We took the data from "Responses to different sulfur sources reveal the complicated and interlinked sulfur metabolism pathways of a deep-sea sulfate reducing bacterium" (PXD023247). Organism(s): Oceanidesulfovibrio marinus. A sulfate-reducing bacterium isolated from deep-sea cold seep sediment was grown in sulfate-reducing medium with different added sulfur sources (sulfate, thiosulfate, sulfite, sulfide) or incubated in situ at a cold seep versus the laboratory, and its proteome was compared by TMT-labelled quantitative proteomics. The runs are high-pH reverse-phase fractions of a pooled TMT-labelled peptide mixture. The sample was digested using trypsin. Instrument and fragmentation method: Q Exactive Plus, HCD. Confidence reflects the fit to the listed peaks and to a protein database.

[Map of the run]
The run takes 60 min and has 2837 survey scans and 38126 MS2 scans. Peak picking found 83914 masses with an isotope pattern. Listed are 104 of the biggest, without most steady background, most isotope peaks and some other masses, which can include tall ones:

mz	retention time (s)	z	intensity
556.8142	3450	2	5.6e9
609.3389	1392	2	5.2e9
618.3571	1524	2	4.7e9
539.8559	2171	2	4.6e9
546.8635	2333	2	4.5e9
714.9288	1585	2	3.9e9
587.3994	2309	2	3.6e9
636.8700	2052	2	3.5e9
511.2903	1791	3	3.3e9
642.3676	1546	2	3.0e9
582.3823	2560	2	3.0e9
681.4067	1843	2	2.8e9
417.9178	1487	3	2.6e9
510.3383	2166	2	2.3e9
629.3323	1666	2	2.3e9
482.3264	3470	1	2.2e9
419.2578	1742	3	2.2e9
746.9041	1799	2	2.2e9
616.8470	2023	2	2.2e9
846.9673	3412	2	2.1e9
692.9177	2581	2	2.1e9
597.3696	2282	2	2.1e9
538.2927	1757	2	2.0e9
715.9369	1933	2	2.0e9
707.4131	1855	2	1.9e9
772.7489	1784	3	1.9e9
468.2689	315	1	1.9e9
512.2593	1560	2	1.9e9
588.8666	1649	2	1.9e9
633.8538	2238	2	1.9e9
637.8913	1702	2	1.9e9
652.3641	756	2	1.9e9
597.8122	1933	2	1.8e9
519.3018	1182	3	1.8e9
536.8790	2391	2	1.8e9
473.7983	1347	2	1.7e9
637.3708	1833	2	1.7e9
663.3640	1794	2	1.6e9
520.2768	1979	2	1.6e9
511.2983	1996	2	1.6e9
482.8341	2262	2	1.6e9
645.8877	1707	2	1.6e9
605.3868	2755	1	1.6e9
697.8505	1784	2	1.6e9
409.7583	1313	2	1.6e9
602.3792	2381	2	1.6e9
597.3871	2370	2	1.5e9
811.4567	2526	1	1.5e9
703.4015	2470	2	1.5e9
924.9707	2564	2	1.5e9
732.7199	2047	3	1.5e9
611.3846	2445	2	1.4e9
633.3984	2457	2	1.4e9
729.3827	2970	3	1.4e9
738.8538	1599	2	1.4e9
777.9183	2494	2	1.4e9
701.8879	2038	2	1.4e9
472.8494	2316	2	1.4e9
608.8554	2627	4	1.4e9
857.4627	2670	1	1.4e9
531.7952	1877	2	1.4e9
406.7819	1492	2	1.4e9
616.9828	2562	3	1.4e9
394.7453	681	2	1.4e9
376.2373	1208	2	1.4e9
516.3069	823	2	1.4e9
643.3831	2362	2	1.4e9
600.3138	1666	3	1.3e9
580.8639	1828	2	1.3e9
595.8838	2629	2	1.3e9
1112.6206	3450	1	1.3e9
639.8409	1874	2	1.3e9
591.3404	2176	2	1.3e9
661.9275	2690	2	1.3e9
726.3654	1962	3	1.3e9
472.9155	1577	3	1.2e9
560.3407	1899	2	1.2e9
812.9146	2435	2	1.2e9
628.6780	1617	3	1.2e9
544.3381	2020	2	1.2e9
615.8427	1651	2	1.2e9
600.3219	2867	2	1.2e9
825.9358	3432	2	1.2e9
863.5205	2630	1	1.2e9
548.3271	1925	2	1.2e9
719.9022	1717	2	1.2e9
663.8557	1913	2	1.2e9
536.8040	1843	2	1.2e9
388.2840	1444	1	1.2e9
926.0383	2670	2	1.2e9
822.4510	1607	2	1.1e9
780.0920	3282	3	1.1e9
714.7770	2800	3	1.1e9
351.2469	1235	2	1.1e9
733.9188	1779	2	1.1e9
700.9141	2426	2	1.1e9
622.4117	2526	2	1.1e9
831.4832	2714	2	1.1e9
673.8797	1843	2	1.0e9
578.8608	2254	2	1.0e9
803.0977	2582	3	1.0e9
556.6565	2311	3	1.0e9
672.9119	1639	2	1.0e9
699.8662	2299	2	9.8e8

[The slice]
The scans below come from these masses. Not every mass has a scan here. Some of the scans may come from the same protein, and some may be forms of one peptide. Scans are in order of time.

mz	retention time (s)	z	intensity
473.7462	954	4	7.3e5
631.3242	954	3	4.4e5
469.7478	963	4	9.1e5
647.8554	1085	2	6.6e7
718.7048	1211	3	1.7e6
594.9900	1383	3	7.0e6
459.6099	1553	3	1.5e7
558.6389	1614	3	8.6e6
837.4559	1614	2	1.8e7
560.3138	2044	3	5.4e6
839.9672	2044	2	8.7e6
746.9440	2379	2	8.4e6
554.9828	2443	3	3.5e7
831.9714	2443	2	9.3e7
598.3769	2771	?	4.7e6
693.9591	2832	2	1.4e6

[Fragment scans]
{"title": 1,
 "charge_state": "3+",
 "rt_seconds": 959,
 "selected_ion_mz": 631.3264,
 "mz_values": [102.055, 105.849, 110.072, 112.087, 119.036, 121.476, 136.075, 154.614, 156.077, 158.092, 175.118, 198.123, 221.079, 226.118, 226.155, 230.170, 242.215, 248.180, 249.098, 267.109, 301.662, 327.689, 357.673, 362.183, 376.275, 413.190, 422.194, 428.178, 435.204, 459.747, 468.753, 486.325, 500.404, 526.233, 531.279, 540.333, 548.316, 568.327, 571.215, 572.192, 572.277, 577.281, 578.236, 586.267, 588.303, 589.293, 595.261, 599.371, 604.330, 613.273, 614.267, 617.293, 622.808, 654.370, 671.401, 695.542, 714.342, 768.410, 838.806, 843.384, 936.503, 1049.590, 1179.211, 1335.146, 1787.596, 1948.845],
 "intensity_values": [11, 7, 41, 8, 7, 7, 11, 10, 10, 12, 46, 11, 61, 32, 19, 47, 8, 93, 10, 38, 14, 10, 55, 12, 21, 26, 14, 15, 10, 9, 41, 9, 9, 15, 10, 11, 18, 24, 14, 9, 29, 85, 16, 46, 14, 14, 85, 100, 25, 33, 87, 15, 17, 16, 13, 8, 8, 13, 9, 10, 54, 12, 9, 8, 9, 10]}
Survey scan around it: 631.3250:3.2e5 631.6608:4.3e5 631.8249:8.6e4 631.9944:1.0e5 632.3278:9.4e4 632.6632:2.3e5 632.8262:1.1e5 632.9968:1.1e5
Best hit: (tmt)-EW(diox)HELPANHTLQR
Posterior probability: 0.90
From: Formate dehydrogenase (DQK91_15335, A0A6P1ZEJ8)
Fragment annotation: [(175.12, "y1"), (654.37, "y5"), (327.69, "y5^2"), (768.41, "y6"), (936.50, "y8"), (468.75, "y8^2"), (1049.59, "y9"), (577.28, "b2"), (714.34, "b3"), (357.67, "b3^2"), (843.38, "b4"), (422.19, "b4^2"), (158.09, "y1-NH3"), (459.75, "y8-H2O^2"), (413.19, "b4-H2O^2"), (102.06, "Imm-E"), (110.07, "Imm-H"), (112.09, "Imm-R-NH3"), (230.17, "intact tag")]

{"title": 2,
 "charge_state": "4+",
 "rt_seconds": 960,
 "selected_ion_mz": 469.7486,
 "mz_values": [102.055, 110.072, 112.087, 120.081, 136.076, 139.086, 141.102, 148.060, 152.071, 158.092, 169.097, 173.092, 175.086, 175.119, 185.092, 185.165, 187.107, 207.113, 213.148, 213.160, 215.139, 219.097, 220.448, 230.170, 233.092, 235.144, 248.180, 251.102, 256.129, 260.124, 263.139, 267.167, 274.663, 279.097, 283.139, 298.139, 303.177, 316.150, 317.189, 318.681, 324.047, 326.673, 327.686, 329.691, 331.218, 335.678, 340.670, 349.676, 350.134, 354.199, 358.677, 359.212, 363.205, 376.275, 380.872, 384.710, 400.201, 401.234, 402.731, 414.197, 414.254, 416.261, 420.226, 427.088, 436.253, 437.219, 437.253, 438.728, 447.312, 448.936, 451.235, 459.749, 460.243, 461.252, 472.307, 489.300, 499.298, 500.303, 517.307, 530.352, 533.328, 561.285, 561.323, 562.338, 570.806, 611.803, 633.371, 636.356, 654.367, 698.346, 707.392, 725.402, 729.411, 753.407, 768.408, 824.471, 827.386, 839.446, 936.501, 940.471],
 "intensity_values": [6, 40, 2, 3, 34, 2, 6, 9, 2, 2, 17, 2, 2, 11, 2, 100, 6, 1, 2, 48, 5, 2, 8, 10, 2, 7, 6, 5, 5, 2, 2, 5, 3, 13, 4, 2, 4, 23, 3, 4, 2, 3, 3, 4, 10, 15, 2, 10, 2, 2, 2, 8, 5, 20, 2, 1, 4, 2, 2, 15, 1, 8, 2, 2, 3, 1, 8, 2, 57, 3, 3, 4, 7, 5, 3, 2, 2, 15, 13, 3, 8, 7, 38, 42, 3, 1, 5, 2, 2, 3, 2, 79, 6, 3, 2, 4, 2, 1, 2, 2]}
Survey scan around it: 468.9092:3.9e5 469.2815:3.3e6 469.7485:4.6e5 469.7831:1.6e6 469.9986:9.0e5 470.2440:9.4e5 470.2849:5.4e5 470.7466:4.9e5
Relative to scan 1, this peptide measures about 15.99 Da lighter. The peaks in common include that scan's y1, y5, y5^2, y6 and y8. Shifted by that mass, divided by the ion's charge: scan 1's b2 to 561.29, b3 to 698.35, b3^2 to 349.68, b4 to 827.39, b4^2 to 414.20.
Best hit: (tmt)-EW(ox)HELPANHTLQR
Posterior probability: 0.75
From: Formate dehydrogenase (DQK91_15335, A0A6P1ZEJ8), if the peptide is right
Fragment annotation: [(175.12, "y1"), (303.18, "y2"), (416.26, "y3"), (517.31, "y4"), (654.37, "y5"), (327.69, "y5^2"), (768.41, "y6"), (384.71, "y6^2"), (839.45, "y7"), (420.23, "y7^2"), (936.50, "y8"), (359.21, "b1"), (561.29, "b2"), (698.35, "b3"), (349.68, "b3^2"), (827.39, "b4"), (414.20, "b4^2"), (940.47, "b5"), (611.80, "b8^2"), (158.09, "y1-NH3"), (499.30, "y4-H2O"), (636.36, "y5-H2O"), (318.68, "y5-H2O^2"), (459.75, "y8-H2O^2"), (460.24, "y8-NH3^2"), (340.67, "b3-H2O^2"), (331.22, "a1"), (102.06, "Imm-E"), (110.07, "Imm-H"), (112.09, "Imm-R-NH3"), (230.17, "intact tag")]

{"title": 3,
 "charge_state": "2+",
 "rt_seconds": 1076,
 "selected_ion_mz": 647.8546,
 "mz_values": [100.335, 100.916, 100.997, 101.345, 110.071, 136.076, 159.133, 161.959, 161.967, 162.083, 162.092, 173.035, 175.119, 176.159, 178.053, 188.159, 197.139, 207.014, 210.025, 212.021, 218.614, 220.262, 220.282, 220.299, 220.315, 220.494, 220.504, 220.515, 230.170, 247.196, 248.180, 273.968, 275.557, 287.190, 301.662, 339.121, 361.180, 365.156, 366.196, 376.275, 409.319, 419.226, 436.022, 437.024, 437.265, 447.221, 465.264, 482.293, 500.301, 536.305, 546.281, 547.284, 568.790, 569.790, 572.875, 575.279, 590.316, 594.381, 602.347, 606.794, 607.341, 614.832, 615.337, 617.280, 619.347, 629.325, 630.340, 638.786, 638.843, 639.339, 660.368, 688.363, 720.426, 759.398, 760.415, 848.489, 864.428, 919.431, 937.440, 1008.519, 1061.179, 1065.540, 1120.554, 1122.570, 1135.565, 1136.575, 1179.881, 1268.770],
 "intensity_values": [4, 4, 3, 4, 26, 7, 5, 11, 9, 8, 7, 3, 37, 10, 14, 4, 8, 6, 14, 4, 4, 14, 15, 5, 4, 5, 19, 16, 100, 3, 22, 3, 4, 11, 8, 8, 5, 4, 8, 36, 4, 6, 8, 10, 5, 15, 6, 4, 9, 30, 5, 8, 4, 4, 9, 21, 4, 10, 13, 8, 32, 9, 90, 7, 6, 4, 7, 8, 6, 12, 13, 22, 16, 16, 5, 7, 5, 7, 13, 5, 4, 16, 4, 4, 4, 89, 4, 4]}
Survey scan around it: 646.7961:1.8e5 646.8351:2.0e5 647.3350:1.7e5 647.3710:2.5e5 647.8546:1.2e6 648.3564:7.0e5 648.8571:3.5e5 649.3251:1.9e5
Best hit: (tmt)-GC(cam)QLAC(cam)K(tmt)
Posterior probability: 0.55
Not ruled out: (tmt)-GC(cam)QIAC(cam)K(tmt) - 0.45
Leucine and isoleucine cannot be told apart here.
From: Formate dehydrogenase (DQK91_15335, A0A6P1ZEJ8)
Fragment annotation (first sequence): [(376.28, "y1"), (536.31, "y2"), (607.34, "y3"), (720.43, "y4"), (848.49, "y5"), (1008.52, "y6"), (287.19, "b1"), (447.22, "b2"), (575.28, "b3"), (688.36, "b4"), (759.40, "b5"), (919.43, "b6"), (590.32, "y3-NH3"), (419.23, "a2"), (547.28, "a3"), (660.37, "a4"), (638.84, "prec-H2O^2"), (639.34, "prec-NH3^2"), (230.17, "intact tag")]

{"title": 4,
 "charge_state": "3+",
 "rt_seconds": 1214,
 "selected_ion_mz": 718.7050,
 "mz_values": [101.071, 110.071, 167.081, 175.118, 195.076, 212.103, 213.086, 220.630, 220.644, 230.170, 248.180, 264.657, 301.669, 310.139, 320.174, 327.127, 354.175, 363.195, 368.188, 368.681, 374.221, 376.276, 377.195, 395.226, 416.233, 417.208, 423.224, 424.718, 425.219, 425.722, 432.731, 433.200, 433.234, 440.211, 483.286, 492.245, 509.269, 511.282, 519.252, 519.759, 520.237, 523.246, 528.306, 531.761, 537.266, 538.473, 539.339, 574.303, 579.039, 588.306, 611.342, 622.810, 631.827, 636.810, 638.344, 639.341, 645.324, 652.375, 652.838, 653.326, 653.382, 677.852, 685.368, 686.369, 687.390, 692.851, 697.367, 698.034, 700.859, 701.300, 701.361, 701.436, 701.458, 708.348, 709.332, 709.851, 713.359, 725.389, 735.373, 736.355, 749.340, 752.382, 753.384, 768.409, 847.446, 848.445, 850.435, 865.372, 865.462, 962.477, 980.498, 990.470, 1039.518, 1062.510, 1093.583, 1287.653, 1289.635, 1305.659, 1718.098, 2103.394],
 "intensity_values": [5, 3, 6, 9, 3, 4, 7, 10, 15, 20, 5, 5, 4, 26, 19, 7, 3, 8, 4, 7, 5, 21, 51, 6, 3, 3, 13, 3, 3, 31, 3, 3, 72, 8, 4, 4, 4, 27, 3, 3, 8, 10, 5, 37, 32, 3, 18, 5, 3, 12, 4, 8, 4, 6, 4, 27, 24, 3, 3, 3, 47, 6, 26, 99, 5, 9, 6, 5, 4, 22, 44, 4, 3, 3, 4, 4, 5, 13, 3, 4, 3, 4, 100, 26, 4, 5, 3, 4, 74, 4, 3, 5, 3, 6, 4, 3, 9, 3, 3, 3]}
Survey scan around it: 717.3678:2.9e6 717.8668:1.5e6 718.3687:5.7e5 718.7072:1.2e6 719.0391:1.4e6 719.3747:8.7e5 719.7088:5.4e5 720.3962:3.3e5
Best hit: (tmt)-GSHQNPPDLNPN(deam)NYK(tmt)
Posterior probability: 0.98
From: Formate dehydrogenase (DQK91_15335, A0A6P1ZEJ8)
Fragment annotation: [(376.28, "y1"), (539.34, "y2"), (653.38, "y3"), (768.41, "y4"), (865.46, "y5"), (433.23, "y5^2"), (652.84, "y9^2"), (701.36, "y10^2"), (374.22, "b2"), (511.28, "b3"), (639.34, "b4"), (320.17, "b4^2"), (753.38, "b5"), (377.20, "b5^2"), (850.44, "b6"), (425.72, "b6^2"), (1062.51, "b8"), (531.76, "b8^2"), (588.31, "b9^2"), (1289.64, "b10"), (645.32, "b10^2"), (424.72, "y5-NH3^2"), (962.48, "y6-NH3"), (692.85, "y10-NH3^2"), (735.37, "b5-H2O"), (736.36, "b5-NH3"), (368.19, "b5-H2O^2"), (368.68, "b5-NH3^2"), (417.21, "b6-NH3^2"), (523.25, "b8-NH3^2"), (636.81, "b10-NH3^2"), (483.29, "a3"), (611.34, "a4"), (725.39, "a5"), (212.10, "NP internal"), (213.09, "PD internal"), (310.14, "PPD internal"), (327.13, "NPN(deam) internal"), (423.22, "PPDL internal"), (440.21, "PDLN internal"), (537.27, "PPDLN internal"), (101.07, "Imm-Q"), (110.07, "Imm-H"), (230.17, "intact tag")]

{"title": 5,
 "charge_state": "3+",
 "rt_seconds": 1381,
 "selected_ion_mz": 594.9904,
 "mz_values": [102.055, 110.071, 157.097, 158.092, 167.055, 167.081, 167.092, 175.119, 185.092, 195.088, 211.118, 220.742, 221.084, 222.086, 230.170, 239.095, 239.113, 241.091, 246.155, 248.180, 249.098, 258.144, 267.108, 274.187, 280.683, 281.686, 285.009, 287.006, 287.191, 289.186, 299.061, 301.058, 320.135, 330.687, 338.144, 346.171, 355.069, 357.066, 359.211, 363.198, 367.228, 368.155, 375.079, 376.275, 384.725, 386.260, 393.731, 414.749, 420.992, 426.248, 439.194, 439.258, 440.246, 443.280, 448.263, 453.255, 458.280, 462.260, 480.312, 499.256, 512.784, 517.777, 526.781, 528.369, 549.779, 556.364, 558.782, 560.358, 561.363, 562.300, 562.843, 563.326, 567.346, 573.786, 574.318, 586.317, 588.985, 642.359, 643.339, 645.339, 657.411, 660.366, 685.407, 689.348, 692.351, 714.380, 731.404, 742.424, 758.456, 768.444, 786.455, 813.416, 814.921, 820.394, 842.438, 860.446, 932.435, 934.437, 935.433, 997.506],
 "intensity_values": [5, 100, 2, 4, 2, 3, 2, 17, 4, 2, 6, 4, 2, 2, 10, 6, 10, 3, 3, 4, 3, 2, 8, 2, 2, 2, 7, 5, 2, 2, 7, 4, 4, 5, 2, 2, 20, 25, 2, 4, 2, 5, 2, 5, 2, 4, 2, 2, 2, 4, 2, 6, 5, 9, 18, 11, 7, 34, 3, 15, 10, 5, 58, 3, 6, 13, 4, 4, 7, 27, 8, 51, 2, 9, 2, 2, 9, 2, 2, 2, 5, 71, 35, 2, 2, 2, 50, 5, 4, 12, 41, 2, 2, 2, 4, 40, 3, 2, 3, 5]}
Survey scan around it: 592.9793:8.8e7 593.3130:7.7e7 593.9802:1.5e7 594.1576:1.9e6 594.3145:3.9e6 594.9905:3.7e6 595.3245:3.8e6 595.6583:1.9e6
Best hit: (tmt)-GVGLETHEAPSISTR
Posterior probability: 0.99
From: Aminopeptidase P family protein (E8L03_18270, A0ABX6NJI9)
Fragment annotation: [(175.12, "y1"), (363.20, "y3"), (660.37, "y6"), (330.69, "y6^2"), (731.40, "y7"), (860.45, "y8"), (997.51, "y9"), (499.26, "y9^2"), (549.78, "y10^2"), (287.19, "b1"), (386.26, "b2"), (443.28, "b3"), (556.36, "b4"), (685.41, "b5"), (786.46, "b6"), (462.26, "b7^2"), (526.78, "b8^2"), (562.30, "b9^2"), (158.09, "y1-NH3"), (346.17, "y3-NH3"), (642.36, "y6-H2O"), (643.34, "y6-NH3"), (714.38, "y7-NH3"), (842.44, "y8-H2O"), (768.44, "b6-H2O"), (453.26, "b7-H2O^2"), (517.78, "b8-H2O^2"), (645.34, "b11-H2O^2"), (528.37, "a4"), (657.41, "a5"), (758.46, "a6"), (588.99, "prec-H2O^3"), (157.10, "VG internal"), (167.08, "PS-H2O internal"), (185.09, "PS internal"), (211.12, "TH-CO internal"), (239.11, "TH internal"), (249.10, "HE-H2O internal"), (267.11, "HE internal"), (320.14, "HEA-H2O internal"), (338.14, "HEA internal"), (368.16, "ETH internal"), (439.19, "THEA internal"), (102.06, "Imm-E"), (110.07, "Imm-H"), (230.17, "intact tag")]

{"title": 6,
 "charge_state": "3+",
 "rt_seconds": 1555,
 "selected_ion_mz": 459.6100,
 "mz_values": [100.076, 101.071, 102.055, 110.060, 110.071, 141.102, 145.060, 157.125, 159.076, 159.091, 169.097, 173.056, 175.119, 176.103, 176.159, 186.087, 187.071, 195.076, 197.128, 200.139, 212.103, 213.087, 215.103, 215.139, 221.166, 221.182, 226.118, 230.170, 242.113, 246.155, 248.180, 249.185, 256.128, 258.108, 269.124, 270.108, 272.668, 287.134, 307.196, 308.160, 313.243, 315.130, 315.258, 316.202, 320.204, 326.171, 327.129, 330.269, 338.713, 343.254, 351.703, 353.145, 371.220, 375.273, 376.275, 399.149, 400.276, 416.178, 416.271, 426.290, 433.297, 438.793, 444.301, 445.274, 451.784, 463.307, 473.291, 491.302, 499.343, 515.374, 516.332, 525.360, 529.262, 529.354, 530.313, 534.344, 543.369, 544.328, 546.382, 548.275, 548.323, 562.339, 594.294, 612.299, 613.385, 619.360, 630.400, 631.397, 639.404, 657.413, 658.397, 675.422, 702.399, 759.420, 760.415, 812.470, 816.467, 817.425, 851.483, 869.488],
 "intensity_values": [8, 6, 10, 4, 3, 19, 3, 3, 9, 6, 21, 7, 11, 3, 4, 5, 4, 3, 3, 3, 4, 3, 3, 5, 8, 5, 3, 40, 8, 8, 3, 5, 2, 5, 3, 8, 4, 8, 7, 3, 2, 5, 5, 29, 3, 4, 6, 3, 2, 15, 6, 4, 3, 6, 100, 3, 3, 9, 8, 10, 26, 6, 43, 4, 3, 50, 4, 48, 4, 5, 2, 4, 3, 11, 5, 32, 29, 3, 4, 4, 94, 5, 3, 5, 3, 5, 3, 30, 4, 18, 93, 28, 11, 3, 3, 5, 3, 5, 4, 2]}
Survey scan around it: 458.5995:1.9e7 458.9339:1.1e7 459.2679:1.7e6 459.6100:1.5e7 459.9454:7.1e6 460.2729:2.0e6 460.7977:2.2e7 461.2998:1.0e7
Best hit: (tmt)-FLDPLADK(tmt)
Posterior probability: 0.25
From: CDP-diacylglycerol--glycerol-3-phosphate 3-phosphatidyltransferase (pgsA, A0A6P1ZJZ5), if the peptide is right
Fragment annotation: [(376.28, "y1"), (491.30, "y2"), (246.16, "y2^2"), (562.34, "y3"), (675.42, "y4"), (702.40, "b4"), (473.29, "y2-H2O"), (544.33, "y3-H2O"), (272.67, "y3-H2O^2"), (657.41, "y4-H2O"), (658.40, "y4-NH3"), (869.49, "y6-H2O"), (326.17, "LDP internal"), (230.17, "intact tag")]

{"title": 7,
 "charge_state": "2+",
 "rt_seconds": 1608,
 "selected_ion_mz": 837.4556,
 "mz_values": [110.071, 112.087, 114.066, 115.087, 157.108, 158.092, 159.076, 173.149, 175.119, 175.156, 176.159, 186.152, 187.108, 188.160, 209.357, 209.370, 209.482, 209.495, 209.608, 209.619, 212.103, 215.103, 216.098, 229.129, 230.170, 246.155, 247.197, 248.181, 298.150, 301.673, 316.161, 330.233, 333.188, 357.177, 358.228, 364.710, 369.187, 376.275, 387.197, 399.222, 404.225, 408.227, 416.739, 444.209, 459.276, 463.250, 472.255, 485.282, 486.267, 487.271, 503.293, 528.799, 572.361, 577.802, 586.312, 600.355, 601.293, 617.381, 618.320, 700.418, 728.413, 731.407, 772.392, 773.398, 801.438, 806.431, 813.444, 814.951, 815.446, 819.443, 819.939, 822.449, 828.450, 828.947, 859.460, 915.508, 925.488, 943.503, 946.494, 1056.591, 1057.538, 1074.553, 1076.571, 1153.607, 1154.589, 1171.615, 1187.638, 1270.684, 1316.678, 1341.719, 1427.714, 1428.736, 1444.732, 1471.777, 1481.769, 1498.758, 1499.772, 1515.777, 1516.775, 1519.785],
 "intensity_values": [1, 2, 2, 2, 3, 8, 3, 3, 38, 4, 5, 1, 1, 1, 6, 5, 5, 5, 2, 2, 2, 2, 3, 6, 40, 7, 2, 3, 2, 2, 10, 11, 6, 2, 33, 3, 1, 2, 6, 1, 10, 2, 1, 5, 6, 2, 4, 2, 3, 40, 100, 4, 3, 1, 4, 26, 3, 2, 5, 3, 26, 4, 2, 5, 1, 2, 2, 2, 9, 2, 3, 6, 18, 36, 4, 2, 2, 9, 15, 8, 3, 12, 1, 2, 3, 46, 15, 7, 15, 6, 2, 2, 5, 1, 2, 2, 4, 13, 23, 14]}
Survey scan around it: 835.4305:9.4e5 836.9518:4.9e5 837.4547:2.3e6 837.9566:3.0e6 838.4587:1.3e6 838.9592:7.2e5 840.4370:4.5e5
Best hit: (tmt)-QELQSQLDVASAR
Posterior probability: 0.99
From: Uncharacterized protein (E8L03_19900, A0ABX6NMV0)
Fragment annotation: [(175.12, "y1"), (246.16, "y2"), (333.19, "y3"), (404.23, "y4"), (503.29, "y5"), (618.32, "y6"), (731.41, "y7"), (859.46, "y8"), (946.49, "y9"), (1074.55, "y10"), (1187.64, "y11"), (1316.68, "y12"), (358.23, "b1"), (487.27, "b2"), (600.36, "b3"), (728.41, "b4"), (815.45, "b5"), (943.50, "b6"), (1056.59, "b7"), (1171.62, "b8"), (1270.68, "b9"), (1341.72, "b10"), (157.11, "y1-H2O"), (158.09, "y1-NH3"), (229.13, "y2-NH3"), (316.16, "y3-NH3"), (387.20, "y4-NH3"), (485.28, "y5-H2O"), (486.27, "y5-NH3"), (601.29, "y6-NH3"), (925.49, "b6-H2O"), (1153.61, "b8-H2O"), (1154.59, "b8-NH3"), (1481.77, "b12-H2O"), (330.23, "a1"), (459.28, "a2"), (572.36, "a3"), (700.42, "a4"), (915.51, "a6"), (828.45, "prec-H2O^2"), (828.95, "prec-NH3^2"), (159.08, "AS internal"), (187.11, "DV-CO internal"), (215.10, "DV internal"), (216.10, "QS internal"), (357.18, "QLD internal"), (399.22, "LDVA internal"), (444.21, "SQLD internal"), (112.09, "Imm-R-NH3"), (230.17, "intact tag")]

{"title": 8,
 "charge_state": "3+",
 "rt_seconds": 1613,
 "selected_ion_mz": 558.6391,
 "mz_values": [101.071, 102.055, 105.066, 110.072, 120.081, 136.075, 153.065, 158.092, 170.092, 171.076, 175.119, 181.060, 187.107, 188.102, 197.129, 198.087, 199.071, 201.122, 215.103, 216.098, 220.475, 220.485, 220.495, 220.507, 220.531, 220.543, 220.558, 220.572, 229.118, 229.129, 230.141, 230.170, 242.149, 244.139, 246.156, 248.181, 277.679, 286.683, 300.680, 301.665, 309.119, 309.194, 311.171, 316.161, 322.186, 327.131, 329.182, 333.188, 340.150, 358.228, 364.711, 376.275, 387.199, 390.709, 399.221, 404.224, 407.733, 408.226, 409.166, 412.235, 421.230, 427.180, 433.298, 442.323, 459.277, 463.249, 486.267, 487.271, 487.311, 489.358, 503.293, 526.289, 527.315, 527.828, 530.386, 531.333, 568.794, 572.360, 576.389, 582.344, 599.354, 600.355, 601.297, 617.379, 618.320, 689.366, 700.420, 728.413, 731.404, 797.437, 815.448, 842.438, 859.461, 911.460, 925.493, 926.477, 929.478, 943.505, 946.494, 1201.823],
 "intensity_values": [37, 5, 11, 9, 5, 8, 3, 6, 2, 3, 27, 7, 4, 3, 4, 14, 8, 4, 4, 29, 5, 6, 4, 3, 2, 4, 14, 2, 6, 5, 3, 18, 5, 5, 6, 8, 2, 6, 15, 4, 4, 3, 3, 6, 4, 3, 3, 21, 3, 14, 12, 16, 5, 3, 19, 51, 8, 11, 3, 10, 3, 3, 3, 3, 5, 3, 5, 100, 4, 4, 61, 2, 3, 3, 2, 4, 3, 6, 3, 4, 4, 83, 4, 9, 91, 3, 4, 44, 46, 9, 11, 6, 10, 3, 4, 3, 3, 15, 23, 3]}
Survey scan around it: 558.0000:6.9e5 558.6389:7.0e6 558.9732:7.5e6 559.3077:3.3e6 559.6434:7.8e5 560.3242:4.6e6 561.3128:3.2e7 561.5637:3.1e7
The same neutral mass as scan 7, at another charge and at about the same time. Shared peaks include scan 7's y2, y3, y4, y5, y6, y7, y8 and y9.
Best hit: (tmt)-QELQSQLDVASAR
Posterior probability: 0.99
From: Uncharacterized protein (E8L03_19900, A0ABX6NMV0)
Fragment annotation: [(175.12, "y1"), (246.16, "y2"), (333.19, "y3"), (404.22, "y4"), (503.29, "y5"), (618.32, "y6"), (731.40, "y7"), (859.46, "y8"), (946.49, "y9"), (358.23, "b1"), (487.27, "b2"), (600.36, "b3"), (728.41, "b4"), (815.45, "b5"), (943.51, "b6"), (158.09, "y1-NH3"), (229.13, "y2-NH3"), (316.16, "y3-NH3"), (387.20, "y4-NH3"), (486.27, "y5-NH3"), (601.30, "y6-NH3"), (842.44, "y8-NH3"), (421.23, "y8-H2O^2"), (582.34, "b3-H2O"), (797.44, "b5-H2O"), (925.49, "b6-H2O"), (926.48, "b6-NH3"), (459.28, "a2"), (572.36, "a3"), (700.42, "a4"), (187.11, "DV-CO internal"), (188.10, "QS-CO internal"), (198.09, "QS-H2O internal"), (201.12, "LD-CO internal"), (215.10, "DV internal"), (216.10, "QS internal"), (229.12, "LD internal"), (242.15, "LQ internal"), (311.17, "LQS-H2O internal"), (329.18, "LQS internal"), (399.22, "LDVA internal"), (101.07, "Imm-Q"), (102.06, "Imm-E"), (230.17, "intact tag")]

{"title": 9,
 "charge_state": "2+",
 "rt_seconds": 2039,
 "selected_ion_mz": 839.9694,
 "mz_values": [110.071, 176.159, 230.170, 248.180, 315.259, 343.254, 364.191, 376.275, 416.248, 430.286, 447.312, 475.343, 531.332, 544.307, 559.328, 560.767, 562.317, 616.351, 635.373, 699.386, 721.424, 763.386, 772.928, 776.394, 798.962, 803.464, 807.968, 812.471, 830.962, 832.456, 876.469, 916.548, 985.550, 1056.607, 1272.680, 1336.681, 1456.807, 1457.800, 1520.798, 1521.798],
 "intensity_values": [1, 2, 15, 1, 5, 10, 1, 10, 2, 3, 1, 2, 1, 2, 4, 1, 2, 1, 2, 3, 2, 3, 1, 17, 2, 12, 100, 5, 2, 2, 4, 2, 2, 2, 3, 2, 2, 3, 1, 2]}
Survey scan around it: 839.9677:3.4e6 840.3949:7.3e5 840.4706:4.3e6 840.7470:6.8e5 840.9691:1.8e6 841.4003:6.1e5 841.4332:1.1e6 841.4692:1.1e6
Best hit: (tmt)-ISEGM(ox)LPAC(cam)VK(tmt)
Posterior probability: 0.99
From: Formate dehydrogenase (DQK91_15335, A0A6P1ZEJ8)
Fragment annotation: [(376.28, "y1"), (475.34, "y2"), (635.37, "y3"), (803.46, "y5"), (916.55, "y6"), (1336.68, "y10"), (343.25, "b1"), (430.29, "b2"), (559.33, "b3"), (616.35, "b4"), (763.39, "b5"), (876.47, "b6"), (1056.61, "y8-CH4SO"), (1272.68, "y10-CH4SO"), (699.39, "b5-CH4SO"), (812.47, "b6-CH4SO"), (315.26, "a1"), (531.33, "a3"), (807.97, "prec-CH4SO^2"), (830.96, "prec-H2O^2"), (230.17, "intact tag")]

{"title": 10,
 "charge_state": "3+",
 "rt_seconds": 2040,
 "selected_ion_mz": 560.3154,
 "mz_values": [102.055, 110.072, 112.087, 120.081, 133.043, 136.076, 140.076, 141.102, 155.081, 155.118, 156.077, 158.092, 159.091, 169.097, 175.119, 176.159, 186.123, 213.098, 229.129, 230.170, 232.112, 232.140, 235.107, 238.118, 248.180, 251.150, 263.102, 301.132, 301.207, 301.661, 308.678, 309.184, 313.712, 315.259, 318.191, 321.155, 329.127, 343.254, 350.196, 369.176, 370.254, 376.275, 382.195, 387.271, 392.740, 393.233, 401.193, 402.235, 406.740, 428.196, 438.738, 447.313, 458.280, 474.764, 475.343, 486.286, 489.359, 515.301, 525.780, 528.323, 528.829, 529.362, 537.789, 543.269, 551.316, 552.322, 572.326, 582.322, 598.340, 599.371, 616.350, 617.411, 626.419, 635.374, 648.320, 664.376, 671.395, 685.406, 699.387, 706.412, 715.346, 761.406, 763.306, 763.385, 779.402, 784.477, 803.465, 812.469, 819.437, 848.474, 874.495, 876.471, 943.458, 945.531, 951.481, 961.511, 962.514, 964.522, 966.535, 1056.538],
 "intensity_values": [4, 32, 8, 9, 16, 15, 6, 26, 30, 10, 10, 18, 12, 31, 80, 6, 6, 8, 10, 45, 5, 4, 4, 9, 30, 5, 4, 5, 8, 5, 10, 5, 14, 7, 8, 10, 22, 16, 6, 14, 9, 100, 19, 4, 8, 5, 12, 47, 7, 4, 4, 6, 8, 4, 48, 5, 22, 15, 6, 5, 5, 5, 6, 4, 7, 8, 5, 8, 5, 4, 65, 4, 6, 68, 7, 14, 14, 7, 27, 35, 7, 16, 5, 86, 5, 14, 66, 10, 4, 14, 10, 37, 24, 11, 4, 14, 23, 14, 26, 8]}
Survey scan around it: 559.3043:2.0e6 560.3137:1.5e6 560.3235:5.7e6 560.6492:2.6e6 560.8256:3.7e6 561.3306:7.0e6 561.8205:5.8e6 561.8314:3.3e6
The same neutral mass as scan 9, at another charge and at about the same time. The peaks in common include that scan's b1, b4, b5, b6, y1, y2, y3 and y5.
Best hit: (tmt)-ISEGM(ox)LPAC(cam)VK(tmt)
Posterior probability: 0.99
From: Formate dehydrogenase (DQK91_15335, A0A6P1ZEJ8)
Fragment annotation: [(376.28, "y1"), (475.34, "y2"), (635.37, "y3"), (318.19, "y3^2"), (706.41, "y4"), (803.47, "y5"), (402.24, "y5^2"), (343.25, "b1"), (616.35, "b4"), (763.39, "b5"), (876.47, "b6"), (598.34, "b4-H2O"), (699.39, "b5-CH4SO"), (812.47, "b6-CH4SO"), (315.26, "a1"), (848.47, "a6"), (329.13, "PAC(cam) internal"), (428.20, "PAC(cam)V internal"), (102.06, "Imm-E"), (133.04, "Imm-C(cam)"), (230.17, "intact tag")]

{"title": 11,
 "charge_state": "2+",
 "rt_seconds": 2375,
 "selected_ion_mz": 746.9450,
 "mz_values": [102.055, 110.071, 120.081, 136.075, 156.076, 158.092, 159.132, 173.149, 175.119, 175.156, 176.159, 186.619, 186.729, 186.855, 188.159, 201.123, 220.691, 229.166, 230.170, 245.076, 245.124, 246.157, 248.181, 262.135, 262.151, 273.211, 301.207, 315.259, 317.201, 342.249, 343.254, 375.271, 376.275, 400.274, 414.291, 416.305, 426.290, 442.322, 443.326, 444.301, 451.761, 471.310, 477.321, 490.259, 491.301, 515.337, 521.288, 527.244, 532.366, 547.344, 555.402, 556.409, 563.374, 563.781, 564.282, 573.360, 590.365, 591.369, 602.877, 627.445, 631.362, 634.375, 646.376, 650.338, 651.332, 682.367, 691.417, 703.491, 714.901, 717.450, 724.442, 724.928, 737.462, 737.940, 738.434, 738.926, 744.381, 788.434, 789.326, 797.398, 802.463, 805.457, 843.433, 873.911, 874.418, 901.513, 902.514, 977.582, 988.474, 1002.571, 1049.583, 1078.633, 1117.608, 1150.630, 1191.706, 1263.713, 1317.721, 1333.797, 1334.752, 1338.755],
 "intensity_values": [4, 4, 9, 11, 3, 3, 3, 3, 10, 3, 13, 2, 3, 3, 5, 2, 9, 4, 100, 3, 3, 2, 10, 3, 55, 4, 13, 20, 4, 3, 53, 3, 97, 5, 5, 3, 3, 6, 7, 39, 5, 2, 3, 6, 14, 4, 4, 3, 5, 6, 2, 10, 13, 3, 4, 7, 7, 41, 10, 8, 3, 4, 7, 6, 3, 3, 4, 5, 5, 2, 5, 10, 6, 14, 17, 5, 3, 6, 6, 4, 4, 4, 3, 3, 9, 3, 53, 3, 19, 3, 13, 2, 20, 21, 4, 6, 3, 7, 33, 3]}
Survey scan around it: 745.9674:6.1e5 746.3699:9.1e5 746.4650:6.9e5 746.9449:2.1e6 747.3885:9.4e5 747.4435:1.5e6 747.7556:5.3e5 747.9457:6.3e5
Best hit: (tmt)-LTFPNTVDK(tmt)
Posterior probability: 0.99
From: (Fe-S)-binding protein (E8L03_01010, A0ABX6NBX8)
Fragment annotation: [(376.28, "y1"), (491.30, "y2"), (590.37, "y3"), (691.42, "y4"), (805.46, "y5"), (902.51, "y6"), (451.76, "y6^2"), (1049.58, "y7"), (1150.63, "y8"), (343.25, "b1"), (444.30, "b2"), (591.37, "b3"), (802.46, "b5"), (1002.57, "b7"), (1117.61, "b8"), (788.43, "y5-NH3"), (426.29, "b2-H2O"), (573.36, "b3-H2O"), (315.26, "a1"), (416.31, "a2"), (563.37, "a3"), (737.94, "prec-H2O^2"), (738.43, "prec-NH3^2"), (201.12, "TV internal"), (527.24, "PNTVD internal"), (120.08, "Imm-F"), (230.17, "intact tag")]

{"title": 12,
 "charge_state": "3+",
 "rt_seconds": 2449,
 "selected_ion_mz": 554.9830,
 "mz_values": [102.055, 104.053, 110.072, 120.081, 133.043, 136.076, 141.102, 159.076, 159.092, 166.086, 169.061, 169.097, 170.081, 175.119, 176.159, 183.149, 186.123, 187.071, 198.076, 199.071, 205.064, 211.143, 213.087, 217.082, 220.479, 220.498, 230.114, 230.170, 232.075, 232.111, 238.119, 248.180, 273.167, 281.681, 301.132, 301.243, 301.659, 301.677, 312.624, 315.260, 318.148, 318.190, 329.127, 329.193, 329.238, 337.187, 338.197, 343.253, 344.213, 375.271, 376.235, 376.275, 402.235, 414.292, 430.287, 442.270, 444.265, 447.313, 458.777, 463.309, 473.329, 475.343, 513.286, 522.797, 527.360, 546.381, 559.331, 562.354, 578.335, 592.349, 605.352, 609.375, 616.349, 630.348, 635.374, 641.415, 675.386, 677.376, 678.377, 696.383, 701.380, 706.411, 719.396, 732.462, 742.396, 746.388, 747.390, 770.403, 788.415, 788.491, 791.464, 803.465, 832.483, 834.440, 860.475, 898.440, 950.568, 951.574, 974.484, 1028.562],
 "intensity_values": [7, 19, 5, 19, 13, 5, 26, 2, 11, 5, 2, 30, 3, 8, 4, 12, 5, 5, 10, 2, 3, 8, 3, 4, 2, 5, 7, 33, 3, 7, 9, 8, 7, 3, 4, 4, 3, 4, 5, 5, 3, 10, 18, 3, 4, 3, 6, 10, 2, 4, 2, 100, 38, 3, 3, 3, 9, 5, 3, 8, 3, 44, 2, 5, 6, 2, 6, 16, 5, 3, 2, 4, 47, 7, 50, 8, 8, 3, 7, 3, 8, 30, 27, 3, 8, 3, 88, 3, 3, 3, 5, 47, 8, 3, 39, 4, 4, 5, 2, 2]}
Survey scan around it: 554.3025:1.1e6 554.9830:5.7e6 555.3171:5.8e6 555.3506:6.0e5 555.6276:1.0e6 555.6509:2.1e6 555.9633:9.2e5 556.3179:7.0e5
Against scan 9, the neutral mass is about 16.00 Da lighter. Shared peaks include scan 9's b1, b2, b3, b4, y1, y2, y3 and y5. Shifted by that mass: that scan's b5 to 747.39, b6 to 860.48.
Best hit: (tmt)-ISEGMLPAC(cam)VK(tmt)
Posterior probability: 0.99
From: Formate dehydrogenase (DQK91_15335, A0A6P1ZEJ8)
Fragment annotation: [(376.28, "y1"), (475.34, "y2"), (635.37, "y3"), (318.19, "y3^2"), (706.41, "y4"), (803.47, "y5"), (402.24, "y5^2"), (458.78, "y6^2"), (343.25, "b1"), (430.29, "b2"), (559.33, "b3"), (616.35, "b4"), (747.39, "b5"), (860.48, "b6"), (1028.56, "b8"), (315.26, "a1"), (719.40, "a5"), (832.48, "a6"), (141.10, "PA-CO internal"), (159.08, "EG-CO internal"), (169.06, "EG-H2O internal"), (169.10, "PA internal"), (183.15, "LP-CO internal"), (187.07, "EG internal"), (199.07, "SE-H2O internal"), (211.14, "LP internal"), (217.08, "SE internal"), (232.08, "AC(cam) internal"), (329.13, "PAC(cam) internal"), (102.06, "Imm-E"), (104.05, "Imm-M"), (133.04, "Imm-C(cam)"), (230.17, "intact tag")]

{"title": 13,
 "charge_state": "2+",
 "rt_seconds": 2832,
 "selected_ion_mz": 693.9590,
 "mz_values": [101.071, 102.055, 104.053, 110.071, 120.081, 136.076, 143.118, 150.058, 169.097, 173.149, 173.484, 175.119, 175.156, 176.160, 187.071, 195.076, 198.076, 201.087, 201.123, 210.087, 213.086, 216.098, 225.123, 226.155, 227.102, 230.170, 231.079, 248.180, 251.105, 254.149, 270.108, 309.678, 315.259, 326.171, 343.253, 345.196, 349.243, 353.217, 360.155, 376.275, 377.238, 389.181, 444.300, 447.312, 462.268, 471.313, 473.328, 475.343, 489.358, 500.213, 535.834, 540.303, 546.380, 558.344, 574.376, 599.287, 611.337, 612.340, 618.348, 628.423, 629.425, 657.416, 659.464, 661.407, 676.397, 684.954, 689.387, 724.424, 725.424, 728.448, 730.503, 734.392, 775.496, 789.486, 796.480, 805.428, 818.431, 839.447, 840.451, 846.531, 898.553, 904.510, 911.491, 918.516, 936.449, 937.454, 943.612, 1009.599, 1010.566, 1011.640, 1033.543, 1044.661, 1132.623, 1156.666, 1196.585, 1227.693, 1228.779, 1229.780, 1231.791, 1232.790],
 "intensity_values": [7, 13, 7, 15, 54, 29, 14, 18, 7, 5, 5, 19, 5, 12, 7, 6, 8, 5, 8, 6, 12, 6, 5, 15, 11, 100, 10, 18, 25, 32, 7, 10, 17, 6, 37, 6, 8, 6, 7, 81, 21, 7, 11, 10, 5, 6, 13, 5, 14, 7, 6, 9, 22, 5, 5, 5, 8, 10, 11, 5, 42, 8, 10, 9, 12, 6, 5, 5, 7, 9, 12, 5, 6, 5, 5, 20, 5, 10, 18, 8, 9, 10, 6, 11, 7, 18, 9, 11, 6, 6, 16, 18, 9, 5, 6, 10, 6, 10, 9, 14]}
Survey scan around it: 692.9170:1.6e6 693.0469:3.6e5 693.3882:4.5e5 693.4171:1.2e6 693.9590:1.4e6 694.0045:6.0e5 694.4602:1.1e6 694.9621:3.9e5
Best hit: EAVK(tmt)ALGLK(tmt)
Posterior probability: 0.90
Not ruled out: (tmt)-LWRRGIK(tmt) - 0.10
More than one peptide fits the precursor and some of the fragments.
From: (Fe-S)-binding protein (E8L03_01010, A0ABX6NBX8)
Fragment annotation (first sequence): [(376.28, "y1"), (489.36, "y2"), (546.38, "y3"), (659.46, "y4"), (730.50, "y5"), (201.09, "b2"), (657.42, "b4"), (728.45, "b5"), (898.55, "b7"), (1011.64, "b8"), (102.06, "a1"), (684.95, "prec-H2O^2"), (230.17, "intact tag")]

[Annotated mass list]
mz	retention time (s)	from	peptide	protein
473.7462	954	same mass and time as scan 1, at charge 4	(tmt)-EW(diox)HELPANHTLQR	Formate dehydrogenase (A0A6P1ZEJ8)
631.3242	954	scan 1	(tmt)-EW(diox)HELPANHTLQR	Formate dehydrogenase (A0A6P1ZEJ8)
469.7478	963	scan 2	(tmt)-EW(ox)HELPANHTLQR (uncertain)	Formate dehydrogenase (A0A6P1ZEJ8), if the peptide is right
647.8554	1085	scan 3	(tmt)-GC(cam)QLAC(cam)K(tmt) (I or L uncertain)	Formate dehydrogenase (A0A6P1ZEJ8)
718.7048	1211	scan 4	(tmt)-GSHQNPPDLNPN(deam)NYK(tmt)	Formate dehydrogenase (A0A6P1ZEJ8)
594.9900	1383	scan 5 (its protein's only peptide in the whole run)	(tmt)-GVGLETHEAPSISTR	Aminopeptidase P family protein (A0ABX6NJI9) (rests on one peptide)
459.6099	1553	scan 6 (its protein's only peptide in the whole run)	(tmt)-FLDPLADK(tmt) (only a guess)	pgsA, if the peptide is right (rests on one peptide)
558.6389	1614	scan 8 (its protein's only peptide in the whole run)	(tmt)-QELQSQLDVASAR	Uncharacterized protein (A0ABX6NMV0) (rests on one peptide)
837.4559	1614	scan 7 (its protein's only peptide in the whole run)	(tmt)-QELQSQLDVASAR	Uncharacterized protein (A0ABX6NMV0) (rests on one peptide)
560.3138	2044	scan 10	(tmt)-ISEGM(ox)LPAC(cam)VK(tmt)	Formate dehydrogenase (A0A6P1ZEJ8)
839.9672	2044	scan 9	(tmt)-ISEGM(ox)LPAC(cam)VK(tmt)	Formate dehydrogenase (A0A6P1ZEJ8)
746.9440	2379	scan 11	(tmt)-LTFPNTVDK(tmt)	(Fe-S)-binding protein (A0ABX6NBX8)
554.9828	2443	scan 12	(tmt)-ISEGMLPAC(cam)VK(tmt)	Formate dehydrogenase (A0A6P1ZEJ8)
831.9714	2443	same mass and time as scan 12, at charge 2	(tmt)-ISEGMLPAC(cam)VK(tmt)	Formate dehydrogenase (A0A6P1ZEJ8)
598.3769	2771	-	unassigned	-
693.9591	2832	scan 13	EAVK(tmt)ALGLK(tmt)	(Fe-S)-binding protein (A0ABX6NBX8)

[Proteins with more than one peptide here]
- Scans 1, 3, 4, 9, 10 and 12: 4 peptides of Formate dehydrogenase (DQK91_15335, A0A6P1ZEJ8). These scans cover residues 17-51 and 148-158 of its 244 residues. Scan 2 may belong here too.
- Scans 11 and 13: 2 peptides of (Fe-S)-binding protein (E8L03_01010, A0ABX6NBX8). These scans cover residues 140-148 and 270-278 of its 394 residues.